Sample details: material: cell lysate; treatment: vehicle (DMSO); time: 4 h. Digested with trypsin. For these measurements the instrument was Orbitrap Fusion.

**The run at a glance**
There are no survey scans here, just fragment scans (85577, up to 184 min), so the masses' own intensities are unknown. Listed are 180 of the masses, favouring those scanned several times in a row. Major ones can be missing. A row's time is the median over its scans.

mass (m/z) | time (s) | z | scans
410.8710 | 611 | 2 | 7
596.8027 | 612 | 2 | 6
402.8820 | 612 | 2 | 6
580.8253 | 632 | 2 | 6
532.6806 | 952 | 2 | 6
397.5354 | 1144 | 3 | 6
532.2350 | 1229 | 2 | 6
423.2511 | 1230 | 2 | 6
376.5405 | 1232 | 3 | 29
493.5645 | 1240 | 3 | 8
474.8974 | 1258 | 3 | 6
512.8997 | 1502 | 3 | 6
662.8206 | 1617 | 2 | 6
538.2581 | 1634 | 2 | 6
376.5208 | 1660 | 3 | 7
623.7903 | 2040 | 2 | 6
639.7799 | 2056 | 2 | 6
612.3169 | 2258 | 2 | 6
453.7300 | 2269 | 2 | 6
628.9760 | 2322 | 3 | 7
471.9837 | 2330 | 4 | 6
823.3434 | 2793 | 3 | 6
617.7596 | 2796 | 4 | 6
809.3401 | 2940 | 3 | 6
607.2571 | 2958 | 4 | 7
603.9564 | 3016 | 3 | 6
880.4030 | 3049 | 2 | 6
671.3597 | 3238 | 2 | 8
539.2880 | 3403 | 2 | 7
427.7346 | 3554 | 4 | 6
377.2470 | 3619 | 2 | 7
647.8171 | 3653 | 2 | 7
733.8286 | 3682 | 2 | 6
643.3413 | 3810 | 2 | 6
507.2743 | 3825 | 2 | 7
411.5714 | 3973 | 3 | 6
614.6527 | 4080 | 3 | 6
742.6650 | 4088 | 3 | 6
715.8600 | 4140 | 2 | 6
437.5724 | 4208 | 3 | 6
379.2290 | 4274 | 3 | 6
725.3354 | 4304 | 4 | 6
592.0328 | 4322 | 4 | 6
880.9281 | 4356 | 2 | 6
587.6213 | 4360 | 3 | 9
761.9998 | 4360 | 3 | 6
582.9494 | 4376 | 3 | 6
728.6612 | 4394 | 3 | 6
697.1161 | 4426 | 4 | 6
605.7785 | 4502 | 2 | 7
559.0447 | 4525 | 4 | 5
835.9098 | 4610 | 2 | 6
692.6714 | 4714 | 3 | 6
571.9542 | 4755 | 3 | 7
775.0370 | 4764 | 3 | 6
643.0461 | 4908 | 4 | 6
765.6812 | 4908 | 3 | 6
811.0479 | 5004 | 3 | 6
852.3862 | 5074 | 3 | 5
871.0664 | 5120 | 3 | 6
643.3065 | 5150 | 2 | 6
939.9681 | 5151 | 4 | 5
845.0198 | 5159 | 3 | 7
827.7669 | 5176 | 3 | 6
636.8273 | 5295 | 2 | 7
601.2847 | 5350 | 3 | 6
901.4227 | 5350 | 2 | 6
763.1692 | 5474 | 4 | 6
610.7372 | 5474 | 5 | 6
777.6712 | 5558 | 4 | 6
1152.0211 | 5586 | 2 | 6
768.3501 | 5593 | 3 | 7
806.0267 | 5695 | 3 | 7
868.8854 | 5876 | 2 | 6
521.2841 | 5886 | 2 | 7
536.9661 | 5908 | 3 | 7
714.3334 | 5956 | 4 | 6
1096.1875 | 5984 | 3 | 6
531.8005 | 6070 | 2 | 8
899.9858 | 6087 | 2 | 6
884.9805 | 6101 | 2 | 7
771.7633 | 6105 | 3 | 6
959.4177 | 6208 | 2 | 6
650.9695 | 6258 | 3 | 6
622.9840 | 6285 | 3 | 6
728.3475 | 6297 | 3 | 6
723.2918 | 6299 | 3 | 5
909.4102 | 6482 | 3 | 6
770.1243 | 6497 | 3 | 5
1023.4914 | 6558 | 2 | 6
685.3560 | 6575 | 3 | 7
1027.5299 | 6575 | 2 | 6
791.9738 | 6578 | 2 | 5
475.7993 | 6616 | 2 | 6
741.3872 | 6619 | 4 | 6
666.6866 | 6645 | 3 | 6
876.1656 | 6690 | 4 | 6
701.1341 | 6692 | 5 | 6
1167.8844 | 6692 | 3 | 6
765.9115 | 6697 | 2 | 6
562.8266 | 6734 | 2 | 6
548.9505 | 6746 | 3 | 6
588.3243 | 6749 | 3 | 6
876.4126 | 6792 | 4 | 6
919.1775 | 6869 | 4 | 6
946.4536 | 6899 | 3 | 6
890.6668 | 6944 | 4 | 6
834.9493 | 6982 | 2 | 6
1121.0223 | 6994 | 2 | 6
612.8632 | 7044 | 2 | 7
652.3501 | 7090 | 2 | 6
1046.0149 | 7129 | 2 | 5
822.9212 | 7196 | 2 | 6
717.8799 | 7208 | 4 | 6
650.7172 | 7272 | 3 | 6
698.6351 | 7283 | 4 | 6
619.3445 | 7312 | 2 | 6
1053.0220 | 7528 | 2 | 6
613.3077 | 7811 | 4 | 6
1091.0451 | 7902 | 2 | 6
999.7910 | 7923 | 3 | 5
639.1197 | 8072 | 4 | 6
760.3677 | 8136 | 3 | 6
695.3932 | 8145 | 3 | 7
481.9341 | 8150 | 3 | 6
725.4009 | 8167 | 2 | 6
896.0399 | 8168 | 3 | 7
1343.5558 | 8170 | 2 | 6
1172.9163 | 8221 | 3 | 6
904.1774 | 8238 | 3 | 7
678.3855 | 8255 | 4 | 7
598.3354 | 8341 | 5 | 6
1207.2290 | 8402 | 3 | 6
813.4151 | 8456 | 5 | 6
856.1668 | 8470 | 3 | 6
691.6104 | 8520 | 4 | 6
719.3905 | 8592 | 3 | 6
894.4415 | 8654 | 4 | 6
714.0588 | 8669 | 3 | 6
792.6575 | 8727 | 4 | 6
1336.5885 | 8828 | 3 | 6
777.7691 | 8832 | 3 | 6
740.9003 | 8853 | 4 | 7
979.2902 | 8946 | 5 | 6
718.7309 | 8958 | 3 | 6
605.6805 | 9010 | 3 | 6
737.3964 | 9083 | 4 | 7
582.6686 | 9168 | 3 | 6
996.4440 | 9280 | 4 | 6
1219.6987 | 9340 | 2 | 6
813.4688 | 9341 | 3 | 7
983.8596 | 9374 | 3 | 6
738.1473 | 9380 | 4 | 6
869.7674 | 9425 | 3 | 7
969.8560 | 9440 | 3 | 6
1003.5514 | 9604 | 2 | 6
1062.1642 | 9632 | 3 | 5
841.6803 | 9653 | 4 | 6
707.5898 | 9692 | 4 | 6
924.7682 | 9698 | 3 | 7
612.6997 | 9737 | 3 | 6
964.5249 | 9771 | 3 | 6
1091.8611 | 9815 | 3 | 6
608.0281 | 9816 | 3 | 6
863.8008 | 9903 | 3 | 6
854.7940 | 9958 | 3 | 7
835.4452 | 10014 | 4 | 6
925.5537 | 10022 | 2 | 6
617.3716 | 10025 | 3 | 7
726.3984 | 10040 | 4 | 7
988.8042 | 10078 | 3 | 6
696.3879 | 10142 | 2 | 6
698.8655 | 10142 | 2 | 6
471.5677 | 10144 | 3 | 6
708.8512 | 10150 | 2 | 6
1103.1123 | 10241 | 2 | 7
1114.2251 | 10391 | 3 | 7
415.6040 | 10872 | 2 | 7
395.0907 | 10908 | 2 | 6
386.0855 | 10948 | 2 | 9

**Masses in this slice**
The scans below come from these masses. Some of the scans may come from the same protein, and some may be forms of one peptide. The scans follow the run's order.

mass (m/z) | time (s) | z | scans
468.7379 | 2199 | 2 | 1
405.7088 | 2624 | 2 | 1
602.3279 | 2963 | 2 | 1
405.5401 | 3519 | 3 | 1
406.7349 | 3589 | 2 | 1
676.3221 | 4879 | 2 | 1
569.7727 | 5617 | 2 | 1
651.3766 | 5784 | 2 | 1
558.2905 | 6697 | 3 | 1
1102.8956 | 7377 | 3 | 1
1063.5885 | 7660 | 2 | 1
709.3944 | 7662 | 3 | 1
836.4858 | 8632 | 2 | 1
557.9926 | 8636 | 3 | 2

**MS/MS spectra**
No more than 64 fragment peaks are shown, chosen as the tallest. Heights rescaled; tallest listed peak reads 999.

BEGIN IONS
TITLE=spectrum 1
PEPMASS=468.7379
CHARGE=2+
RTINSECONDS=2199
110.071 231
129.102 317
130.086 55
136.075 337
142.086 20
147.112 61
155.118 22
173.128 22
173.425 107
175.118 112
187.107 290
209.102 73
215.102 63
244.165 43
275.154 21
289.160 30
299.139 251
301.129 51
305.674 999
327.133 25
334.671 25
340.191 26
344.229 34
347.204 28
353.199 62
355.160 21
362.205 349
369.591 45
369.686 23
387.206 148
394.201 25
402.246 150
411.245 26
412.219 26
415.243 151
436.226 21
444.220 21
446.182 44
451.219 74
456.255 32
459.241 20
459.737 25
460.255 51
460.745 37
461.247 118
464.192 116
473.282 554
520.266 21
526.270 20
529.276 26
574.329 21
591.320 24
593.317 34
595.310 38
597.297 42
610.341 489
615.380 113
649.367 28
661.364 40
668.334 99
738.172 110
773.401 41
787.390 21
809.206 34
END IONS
Assigned peaks:
175.118 → y1+
289.160 → y2+
402.246 → y3+
473.282 → y4+
610.341 → y5+
305.674 → y5++
773.401 → y6+
387.206 → y6++
327.133 → b2+
464.192 → b3+
456.255 → y4-NH3+
593.317 → y5-NH3+
446.182 → b3-H2O+
299.139 → a2+
459.737 → p-H2O++
209.102 → int. HA
301.129 → int. YH
110.071 → immonium H
136.075 → immonium Y
Hits:
- YYHALNR (99%)
From: Uncharacterized protein (CLOSTASPAR_03092, C0D1F4, [Clostridium] asparagiforme)

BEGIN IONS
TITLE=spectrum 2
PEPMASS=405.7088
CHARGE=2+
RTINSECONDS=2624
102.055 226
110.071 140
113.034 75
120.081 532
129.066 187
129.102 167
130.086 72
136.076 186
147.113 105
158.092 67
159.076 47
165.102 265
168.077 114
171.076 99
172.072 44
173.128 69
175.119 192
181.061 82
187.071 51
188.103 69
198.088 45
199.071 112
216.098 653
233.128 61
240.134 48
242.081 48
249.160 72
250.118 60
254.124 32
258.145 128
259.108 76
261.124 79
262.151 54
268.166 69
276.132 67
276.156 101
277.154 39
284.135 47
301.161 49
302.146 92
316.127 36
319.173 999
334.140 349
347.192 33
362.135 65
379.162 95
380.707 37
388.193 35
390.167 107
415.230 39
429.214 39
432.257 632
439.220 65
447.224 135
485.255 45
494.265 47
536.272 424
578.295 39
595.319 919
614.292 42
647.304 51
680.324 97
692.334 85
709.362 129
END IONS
Assigned peaks:
175.119 → y1+
262.151 → y2+
319.173 → y3+
432.257 → y4+
595.319 → y5+
709.362 → y6+
216.098 → b2+
379.162 → b3+
158.092 → y1-NH3+
301.161 → y3-H2O+
302.146 → y3-NH3+
415.230 → y4-NH3+
578.295 → y5-NH3+
692.334 → y6-NH3+
198.088 → b2-H2O+
199.071 → b2-NH3+
362.135 → b3-NH3+
188.103 → a2+
240.134 → int. LGS-H2O
249.160 → int. YL-CO
258.145 → int. LGS
277.154 → int. YL
136.076 → immonium Y
Hits:
- TNYLGSR (99%)
From: Uncharacterized protein (CLOSTASPAR_03092, C0D1F4, [Clostridium] asparagiforme)

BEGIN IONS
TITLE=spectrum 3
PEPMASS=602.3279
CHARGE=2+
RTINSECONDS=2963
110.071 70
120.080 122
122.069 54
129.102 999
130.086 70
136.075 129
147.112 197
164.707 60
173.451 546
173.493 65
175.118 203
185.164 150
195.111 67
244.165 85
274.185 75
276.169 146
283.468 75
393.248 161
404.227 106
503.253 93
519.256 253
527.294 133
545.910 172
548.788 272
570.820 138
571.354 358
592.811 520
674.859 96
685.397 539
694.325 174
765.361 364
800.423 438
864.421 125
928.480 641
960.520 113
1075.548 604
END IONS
Assigned peaks:
175.118 → y1+
274.185 → y2+
571.354 → y5+
685.397 → y6+
800.423 → y7+
928.480 → y8+
1075.548 → y9+
276.169 → b2+
404.227 → b3+
519.256 → b4+
120.080 → immonium F
Hits:
- KFQDNPVTVR (99%)
From: ATP-dependent RNA helicase CshA (ABID13_001046, A0A3E2VL86, Enterocloster citroniae)

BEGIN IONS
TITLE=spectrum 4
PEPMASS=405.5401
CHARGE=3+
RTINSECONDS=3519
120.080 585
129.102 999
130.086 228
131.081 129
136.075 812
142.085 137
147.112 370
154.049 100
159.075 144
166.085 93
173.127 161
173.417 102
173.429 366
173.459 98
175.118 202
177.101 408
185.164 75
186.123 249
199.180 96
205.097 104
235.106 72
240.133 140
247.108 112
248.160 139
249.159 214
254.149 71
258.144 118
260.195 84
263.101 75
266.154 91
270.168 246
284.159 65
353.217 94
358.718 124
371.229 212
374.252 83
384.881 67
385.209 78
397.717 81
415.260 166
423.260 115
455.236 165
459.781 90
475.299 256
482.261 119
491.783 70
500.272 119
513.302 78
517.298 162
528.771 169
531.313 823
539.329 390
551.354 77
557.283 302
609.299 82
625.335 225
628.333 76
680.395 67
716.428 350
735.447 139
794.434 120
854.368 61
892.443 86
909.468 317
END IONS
Assigned peaks:
147.112 → y1+
260.195 → y2+
423.260 → y3+
551.354 → y4+
680.395 → y5+
794.434 → y6+
397.717 → y6++
909.468 → y7+
455.236 → y7++
528.771 → y8++
557.283 → y9++
159.075 → b2+
129.102 → y1-H2O+
130.086 → y1-NH3+
892.443 → y7-NH3+
131.081 → a2+
120.080 → immonium F
136.075 → immonium Y
Hits:
- TGFDNEKYLK (99%)
From: Uncharacterized protein (CLOSTASPAR_03092, C0D1F4, [Clostridium] asparagiforme)

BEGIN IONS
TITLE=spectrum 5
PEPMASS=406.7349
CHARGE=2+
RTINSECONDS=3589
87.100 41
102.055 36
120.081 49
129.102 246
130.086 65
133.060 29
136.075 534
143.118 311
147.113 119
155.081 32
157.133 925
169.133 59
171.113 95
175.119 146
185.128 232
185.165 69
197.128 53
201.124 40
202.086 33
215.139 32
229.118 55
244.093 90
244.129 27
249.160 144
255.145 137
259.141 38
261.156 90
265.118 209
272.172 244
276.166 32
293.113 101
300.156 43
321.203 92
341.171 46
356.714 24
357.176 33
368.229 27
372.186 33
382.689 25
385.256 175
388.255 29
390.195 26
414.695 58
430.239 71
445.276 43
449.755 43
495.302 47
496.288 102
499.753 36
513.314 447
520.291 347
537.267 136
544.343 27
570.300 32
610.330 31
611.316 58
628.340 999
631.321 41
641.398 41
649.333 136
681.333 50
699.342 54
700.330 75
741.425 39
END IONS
Assigned peaks:
175.119 → y1+
272.172 → y2+
385.256 → y3+
513.314 → y4+
628.340 → y5+
741.425 → y6+
185.128 → b2+
300.156 → b3+
255.145 → y2-NH3+
368.229 → y3-NH3+
495.302 → y4-H2O+
496.288 → y4-NH3+
610.330 → y5-H2O+
611.316 → y5-NH3+
157.133 → a2+
201.124 → int. LD-CO
229.118 → int. LD
244.093 → int. DQ
357.176 → int. LDQ
Hits:
- ALDQLPR (99%)
From: Uncharacterized protein (CLOSTASPAR_03092, C0D1F4, [Clostridium] asparagiforme)

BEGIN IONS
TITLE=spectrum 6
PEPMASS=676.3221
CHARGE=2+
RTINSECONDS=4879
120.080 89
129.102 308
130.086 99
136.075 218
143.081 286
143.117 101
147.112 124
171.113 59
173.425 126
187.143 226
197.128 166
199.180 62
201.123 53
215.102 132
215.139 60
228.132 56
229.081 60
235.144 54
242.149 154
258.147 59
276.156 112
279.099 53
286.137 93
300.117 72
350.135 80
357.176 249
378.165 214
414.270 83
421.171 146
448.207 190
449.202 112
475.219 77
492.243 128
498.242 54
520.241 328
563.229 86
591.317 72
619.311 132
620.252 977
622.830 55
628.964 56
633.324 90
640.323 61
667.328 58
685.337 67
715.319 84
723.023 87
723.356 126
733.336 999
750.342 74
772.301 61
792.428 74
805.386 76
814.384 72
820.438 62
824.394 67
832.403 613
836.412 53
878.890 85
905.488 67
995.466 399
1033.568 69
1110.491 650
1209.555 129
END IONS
Assigned peaks:
147.112 → y1+
276.156 → y2+
448.207 → y4+
563.229 → y5+
620.252 → y6+
733.336 → y7+
832.403 → y8+
995.466 → y9+
498.242 → y9++
1110.491 → y10+
1209.555 → y11+
143.081 → b2+
242.149 → b3+
357.176 → b4+
520.241 → b5+
619.311 → b6+
129.102 → y1-H2O+
130.086 → y1-NH3+
258.147 → y2-H2O+
715.319 → y7-H2O+
814.384 → y8-H2O+
492.243 → a5+
143.117 → int. AV-CO
171.113 → int. AV
215.102 → int. VD
279.099 → int. DY
286.137 → int. AVD
378.165 → int. VDY
449.202 → int. AVDY
136.075 → immonium Y
Hits:
- AAVDYVLGDGDEK (99%)
From: ATP-dependent RNA helicase CshA (ABID13_001046, A0A3E2VL86, Enterocloster citroniae)

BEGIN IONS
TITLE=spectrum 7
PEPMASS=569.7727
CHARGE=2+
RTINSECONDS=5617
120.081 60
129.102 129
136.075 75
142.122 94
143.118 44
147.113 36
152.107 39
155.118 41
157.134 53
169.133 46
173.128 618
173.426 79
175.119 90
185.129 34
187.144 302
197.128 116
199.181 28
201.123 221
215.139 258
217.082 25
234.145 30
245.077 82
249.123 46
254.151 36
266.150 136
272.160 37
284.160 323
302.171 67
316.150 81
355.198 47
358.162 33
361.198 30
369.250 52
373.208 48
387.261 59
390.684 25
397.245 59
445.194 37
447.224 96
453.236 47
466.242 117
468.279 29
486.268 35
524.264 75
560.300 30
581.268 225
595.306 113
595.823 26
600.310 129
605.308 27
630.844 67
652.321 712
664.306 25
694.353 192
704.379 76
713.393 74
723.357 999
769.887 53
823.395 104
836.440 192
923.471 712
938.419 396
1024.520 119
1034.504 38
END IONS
Assigned peaks:
175.119 → y1+
466.242 → y4+
581.268 → y5+
694.353 → y6+
823.395 → y7+
938.419 → y8+
201.123 → b2+
316.150 → b3+
445.194 → b4+
173.128 → a2+
358.162 → int. LDE
120.081 → immonium F
Hits:
- SLDELDSFGR (99%)
From: ATP-dependent RNA helicase CshA (ABID13_001046, A0A3E2VL86, Enterocloster citroniae)
Apparently also in the isolation window: LTSIAGAYWR (2+, m/z 569.31): b2+ 215.139, b3+ 302.171, y2+ 361.198, y3+ 524.264, y5+ 652.321, y6+ 723.357, y7+ 836.440, y8+ 923.471, y9+ 1024.520

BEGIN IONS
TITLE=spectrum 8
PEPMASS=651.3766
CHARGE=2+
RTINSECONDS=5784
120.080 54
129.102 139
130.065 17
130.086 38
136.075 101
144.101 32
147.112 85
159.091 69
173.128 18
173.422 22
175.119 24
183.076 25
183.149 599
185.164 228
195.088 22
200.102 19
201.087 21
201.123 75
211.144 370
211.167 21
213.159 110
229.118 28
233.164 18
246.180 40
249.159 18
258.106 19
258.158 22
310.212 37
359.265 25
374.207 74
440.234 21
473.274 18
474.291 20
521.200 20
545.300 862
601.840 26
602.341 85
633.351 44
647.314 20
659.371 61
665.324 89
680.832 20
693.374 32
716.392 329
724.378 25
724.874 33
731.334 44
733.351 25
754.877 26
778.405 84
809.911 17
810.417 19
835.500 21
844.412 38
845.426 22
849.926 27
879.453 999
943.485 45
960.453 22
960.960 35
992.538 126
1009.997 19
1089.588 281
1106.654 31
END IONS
Assigned peaks:
147.112 → y1+
246.180 → y2+
359.265 → y3+
474.291 → y4+
659.371 → y6+
716.392 → y7+
879.453 → y8+
440.234 → y8++
992.538 → y9+
1089.588 → y10+
545.300 → y10++
601.840 → y11++
213.159 → b2+
310.212 → b3+
943.485 → b9+
129.102 → y1-H2O+
130.086 → y1-NH3+
185.164 → a2+
183.149 → int. LP-CO
201.123 → int. DI-CO
211.144 → int. LP
229.118 → int. DI
374.207 → int. PIY
136.075 → immonium Y
Hits:
- VLPIYGGQDIVK (99%)
From: ATP-dependent RNA helicase CshA (ABID13_001046, A0A3E2VL86, Enterocloster citroniae)

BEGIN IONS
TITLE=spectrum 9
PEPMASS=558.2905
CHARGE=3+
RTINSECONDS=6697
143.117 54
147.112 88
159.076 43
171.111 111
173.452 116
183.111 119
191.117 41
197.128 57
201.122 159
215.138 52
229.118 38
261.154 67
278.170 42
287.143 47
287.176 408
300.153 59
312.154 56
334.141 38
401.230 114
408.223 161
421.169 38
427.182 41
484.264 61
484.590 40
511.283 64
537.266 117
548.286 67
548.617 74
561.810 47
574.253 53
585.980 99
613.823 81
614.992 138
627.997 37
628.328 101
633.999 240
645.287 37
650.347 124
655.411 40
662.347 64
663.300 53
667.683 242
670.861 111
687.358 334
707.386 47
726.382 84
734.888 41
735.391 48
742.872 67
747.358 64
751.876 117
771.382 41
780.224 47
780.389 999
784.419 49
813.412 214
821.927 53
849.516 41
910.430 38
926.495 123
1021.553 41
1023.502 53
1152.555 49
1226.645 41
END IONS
Assigned peaks:
147.112 → y1+
261.154 → y3+
408.223 → y4+
537.266 → y5+
650.347 → y6+
813.412 → y7+
926.495 → y8+
1226.645 → y11+
613.823 → y11++
687.358 → y12++
751.876 → y13++
780.389 → y14++
171.111 → b2+
300.153 → b3+
747.358 → b7+
1023.502 → b9+
742.872 → y13-H2O++
771.382 → y14-H2O++
143.117 → a2+
334.141 → int. GEF
Hits:
- IGEFGDKLYLEFGGK (99%)
From: Uncharacterized protein (CLOSTASPAR_03092, C0D1F4, [Clostridium] asparagiforme)

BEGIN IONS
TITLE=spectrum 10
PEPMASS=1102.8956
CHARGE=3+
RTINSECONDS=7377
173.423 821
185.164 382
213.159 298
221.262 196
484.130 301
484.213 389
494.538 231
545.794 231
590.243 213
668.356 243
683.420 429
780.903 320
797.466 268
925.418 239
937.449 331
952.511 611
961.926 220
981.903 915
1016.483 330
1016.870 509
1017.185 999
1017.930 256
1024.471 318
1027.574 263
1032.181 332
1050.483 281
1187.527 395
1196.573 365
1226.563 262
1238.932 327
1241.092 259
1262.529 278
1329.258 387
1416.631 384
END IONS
Assigned peaks:
937.449 → y9+
1024.471 → y10+
1187.527 → y11+
1416.631 → y13+
668.356 → b11++
780.903 → b14-H2O++
Hits:
- LIQEFQDKGLYVGSVVITQYSGQSGADQFK with an M+1 precursor (60%)
From: Uncharacterized protein (CLOSTASPAR_03092, C0D1F4, [Clostridium] asparagiforme), if the peptide is right

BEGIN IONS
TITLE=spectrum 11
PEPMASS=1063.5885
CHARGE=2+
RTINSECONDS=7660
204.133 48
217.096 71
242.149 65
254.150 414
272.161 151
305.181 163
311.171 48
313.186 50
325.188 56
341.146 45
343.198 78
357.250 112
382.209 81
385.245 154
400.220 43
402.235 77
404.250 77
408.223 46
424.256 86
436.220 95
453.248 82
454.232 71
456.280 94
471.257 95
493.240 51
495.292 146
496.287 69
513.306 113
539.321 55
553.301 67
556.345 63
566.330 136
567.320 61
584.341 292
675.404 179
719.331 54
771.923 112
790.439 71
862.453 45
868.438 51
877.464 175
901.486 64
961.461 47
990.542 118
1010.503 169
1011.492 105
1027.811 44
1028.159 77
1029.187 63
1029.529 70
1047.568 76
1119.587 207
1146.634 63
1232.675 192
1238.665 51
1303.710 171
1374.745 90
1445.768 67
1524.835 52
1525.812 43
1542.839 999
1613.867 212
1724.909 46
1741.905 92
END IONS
Assigned peaks:
204.133 → y2+
305.181 → y3+
404.250 → y4+
675.404 → y7+
790.439 → y8+
877.464 → y9+
990.542 → y10+
1119.587 → y11+
1232.675 → y12+
1303.710 → y13+
1374.745 → y14+
1445.768 → y15+
1542.839 → y16+
771.923 → y16++
1613.867 → y17+
272.161 → b3+
385.245 → b4+
513.306 → b5+
584.341 → b6+
1524.835 → y16-H2O+
1525.812 → y16-NH3+
1724.909 → y18-NH3+
862.453 → y18-H2O++
254.150 → b3-H2O+
495.292 → b5-H2O+
566.330 → b6-H2O+
567.320 → b6-NH3+
357.250 → a4+
556.345 → a6+
242.149 → int. IQ
311.171 → int. APAA
313.186 → int. IQA
424.256 → int. PAAAI
553.301 → int. PAAAIE
Hits:
- ASLIQAPAAAIELSDGTLVTGK (99%)
From: Uncharacterized protein (CLOSTASPAR_03092, C0D1F4, [Clostridium] asparagiforme)

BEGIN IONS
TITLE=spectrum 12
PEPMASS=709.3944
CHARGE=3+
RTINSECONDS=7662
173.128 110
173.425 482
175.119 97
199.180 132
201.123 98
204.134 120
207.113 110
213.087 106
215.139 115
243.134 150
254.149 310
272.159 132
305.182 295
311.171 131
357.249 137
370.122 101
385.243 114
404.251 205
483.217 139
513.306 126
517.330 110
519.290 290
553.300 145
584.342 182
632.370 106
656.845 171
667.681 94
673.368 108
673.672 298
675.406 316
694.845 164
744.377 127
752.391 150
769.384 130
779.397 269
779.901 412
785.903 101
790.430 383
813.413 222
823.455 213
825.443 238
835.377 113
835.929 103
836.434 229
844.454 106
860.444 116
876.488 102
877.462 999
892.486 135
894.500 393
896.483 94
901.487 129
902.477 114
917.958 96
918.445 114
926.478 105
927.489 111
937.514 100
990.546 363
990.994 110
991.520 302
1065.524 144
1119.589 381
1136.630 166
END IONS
Same neutral mass as scan 11, in a different charge state and at about the same time. Shared peaks include that scan's y2+, y3+, y4+, y7+, y8+, y9+, y10+ and y11+.
Assigned peaks:
204.134 → y2+
305.182 → y3+
404.251 → y4+
517.330 → y5+
675.406 → y7+
790.430 → y8+
877.462 → y9+
990.546 → y10+
1119.589 → y11+
272.159 → b3+
385.243 → b4+
513.306 → b5+
584.342 → b6+
823.455 → b9+
894.500 → b10+
1136.630 → b12+
860.444 → y9-NH3+
254.149 → b3-H2O+
876.488 → b10-H2O+
357.249 → a4+
173.128 → int. SL-CO
201.123 → int. SL
215.139 → int. TL
243.134 → int. IE
311.171 → int. APAA
553.300 → int. PAAAIE
Hits:
- ASLIQAPAAAIELSDGTLVTGK (99%)
From: Uncharacterized protein (CLOSTASPAR_03092, C0D1F4, [Clostridium] asparagiforme)

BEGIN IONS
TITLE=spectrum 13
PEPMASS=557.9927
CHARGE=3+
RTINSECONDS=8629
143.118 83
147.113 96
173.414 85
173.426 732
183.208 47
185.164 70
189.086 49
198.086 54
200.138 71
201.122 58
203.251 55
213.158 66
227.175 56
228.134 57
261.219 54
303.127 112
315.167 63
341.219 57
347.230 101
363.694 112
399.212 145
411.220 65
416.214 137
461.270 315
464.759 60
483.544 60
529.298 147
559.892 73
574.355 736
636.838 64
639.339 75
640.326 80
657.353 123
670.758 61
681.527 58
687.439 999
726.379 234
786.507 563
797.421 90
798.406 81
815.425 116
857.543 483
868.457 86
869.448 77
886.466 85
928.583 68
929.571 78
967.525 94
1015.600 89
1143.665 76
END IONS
Assigned peaks:
147.113 → y1+
347.230 → y3+
461.270 → y4+
574.355 → y5+
687.439 → y6+
786.507 → y7+
857.543 → y8+
928.583 → y9+
1015.600 → y10+
1143.665 → y12+
189.086 → b2+
303.127 → b3+
416.214 → b4+
529.298 → b5+
657.353 → b7+
815.425 → b9+
886.466 → b10+
639.339 → b7-H2O+
640.326 → b7-NH3+
726.379 → b8-H2O+
797.421 → b9-H2O+
798.406 → b9-NH3+
868.457 → b10-H2O+
869.448 → b10-NH3+
967.525 → b11-H2O+
185.164 → int. VL-CO
200.138 → int. NL-CO
201.122 → int. SI
213.158 → int. VL
227.175 → int. LL
228.134 → int. NL
315.167 → int. SNL
341.219 → int. NLL
Hits:
- TSNLLGASAAVLLNSIK (99%)
From: Uncharacterized protein (CLOSTASPAR_03092, C0D1F4, [Clostridium] asparagiforme)

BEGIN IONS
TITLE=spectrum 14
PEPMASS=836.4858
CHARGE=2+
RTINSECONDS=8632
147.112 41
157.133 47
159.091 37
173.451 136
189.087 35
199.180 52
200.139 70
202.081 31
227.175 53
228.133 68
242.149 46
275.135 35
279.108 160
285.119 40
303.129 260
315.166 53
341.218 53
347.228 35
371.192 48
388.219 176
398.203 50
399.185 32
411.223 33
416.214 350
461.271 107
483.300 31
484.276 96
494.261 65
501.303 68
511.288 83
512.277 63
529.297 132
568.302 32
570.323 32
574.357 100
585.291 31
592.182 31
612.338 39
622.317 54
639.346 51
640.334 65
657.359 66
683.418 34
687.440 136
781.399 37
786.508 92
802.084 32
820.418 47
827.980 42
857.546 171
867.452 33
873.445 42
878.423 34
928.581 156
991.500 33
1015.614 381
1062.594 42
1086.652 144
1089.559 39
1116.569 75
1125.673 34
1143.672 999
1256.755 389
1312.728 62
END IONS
The same neutral mass as scan 13, at another charge and at about the same time. Recurring here: scan 13's y4+, y5+, y6+, y7+, y8+, y9+, y10+ and y12+.
Assigned peaks:
147.112 → y1+
347.228 → y3+
461.271 → y4+
574.357 → y5+
687.440 → y6+
786.508 → y7+
857.546 → y8+
928.581 → y9+
1015.614 → y10+
1086.652 → y11+
1143.672 → y12+
1256.755 → y13+
189.087 → b2+
303.129 → b3+
416.214 → b4+
529.297 → b5+
657.359 → b7+
285.119 → b3-H2O+
398.203 → b4-H2O+
399.185 → b4-NH3+
511.288 → b5-H2O+
639.346 → b7-H2O+
640.334 → b7-NH3+
275.135 → a3+
388.219 → a4+
501.303 → a5+
199.180 → int. LL-CO
200.139 → int. NL-CO
202.081 → int. SN
227.175 → int. LL
228.133 → int. NL
242.149 → int. LGA
315.166 → int. SNL
341.218 → int. NLL
Hits:
- TSNLLGASAAVLLNSIK (99%)
From: Uncharacterized protein (CLOSTASPAR_03092, C0D1F4, [Clostridium] asparagiforme)

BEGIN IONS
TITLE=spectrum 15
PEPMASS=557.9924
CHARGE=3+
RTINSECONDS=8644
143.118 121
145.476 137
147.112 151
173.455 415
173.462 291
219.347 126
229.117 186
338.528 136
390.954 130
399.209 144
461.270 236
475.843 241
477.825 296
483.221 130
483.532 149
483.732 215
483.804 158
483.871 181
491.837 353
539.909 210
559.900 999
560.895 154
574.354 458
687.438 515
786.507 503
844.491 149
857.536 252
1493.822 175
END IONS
The same precursor as scan 13 and at about the same time. The peaks in common include scan 13's y1+, y4+, y5+, y6+, y7+ and y8+.
Assigned peaks:
147.112 → y1+
461.270 → y4+
574.354 → y5+
687.438 → y6+
786.507 → y7+
857.536 → y8+
Hits:
- TSNLLGASAAVLLNSIK (90%)
From: Uncharacterized protein (CLOSTASPAR_03092, C0D1F4, [Clostridium] asparagiforme)

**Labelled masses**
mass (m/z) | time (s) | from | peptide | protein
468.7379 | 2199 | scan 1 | YYHALNR | Uncharacterized protein (C0D1F4)
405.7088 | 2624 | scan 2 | TNYLGSR | Uncharacterized protein (C0D1F4)
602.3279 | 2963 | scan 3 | KFQDNPVTVR | ATP-dependent RNA helicase CshA (A0A3E2VL86)
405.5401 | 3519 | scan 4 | TGFDNEKYLK | Uncharacterized protein (C0D1F4)
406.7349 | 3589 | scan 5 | ALDQLPR | Uncharacterized protein (C0D1F4)
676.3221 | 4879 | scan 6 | AAVDYVLGDGDEK | ATP-dependent RNA helicase CshA (A0A3E2VL86)
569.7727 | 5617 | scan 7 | SLDELDSFGR | ATP-dependent RNA helicase CshA (A0A3E2VL86)
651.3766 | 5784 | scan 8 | VLPIYGGQDIVK | ATP-dependent RNA helicase CshA (A0A3E2VL86)
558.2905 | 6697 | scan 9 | IGEFGDKLYLEFGGK | Uncharacterized protein (C0D1F4)
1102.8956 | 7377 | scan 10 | LIQEFQDKGLYVGSVVITQYSGQSGADQFK with an M+1 precursor (uncertain) | Uncharacterized protein (C0D1F4), if the peptide is right
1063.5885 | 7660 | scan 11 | ASLIQAPAAAIELSDGTLVTGK | Uncharacterized protein (C0D1F4)
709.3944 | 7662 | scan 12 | ASLIQAPAAAIELSDGTLVTGK | Uncharacterized protein (C0D1F4)
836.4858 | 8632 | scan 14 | TSNLLGASAAVLLNSIK | Uncharacterized protein (C0D1F4)
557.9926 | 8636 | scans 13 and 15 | TSNLLGASAAVLLNSIK | Uncharacterized protein (C0D1F4)

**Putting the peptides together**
- Scans 1, 2, 4, 5, 9, 11, 12, 13, 14 and 15: 7 peptides of Uncharacterized protein (CLOSTASPAR_03092, C0D1F4, [Clostridium] asparagiforme). These scans cover residues 14-23, 33-47, 318-324, 362-400, 425-431 and 457-463 of its 503 residues. Scan 10 may belong here too.
- Scans 3, 6, 7 and 8: 4 peptides of ATP-dependent RNA helicase CshA (ABID13_001046, A0A3E2VL86, Enterocloster citroniae). These scans cover residues 104-115, 198-207, 444-453 and 478-490 of its 569 residues.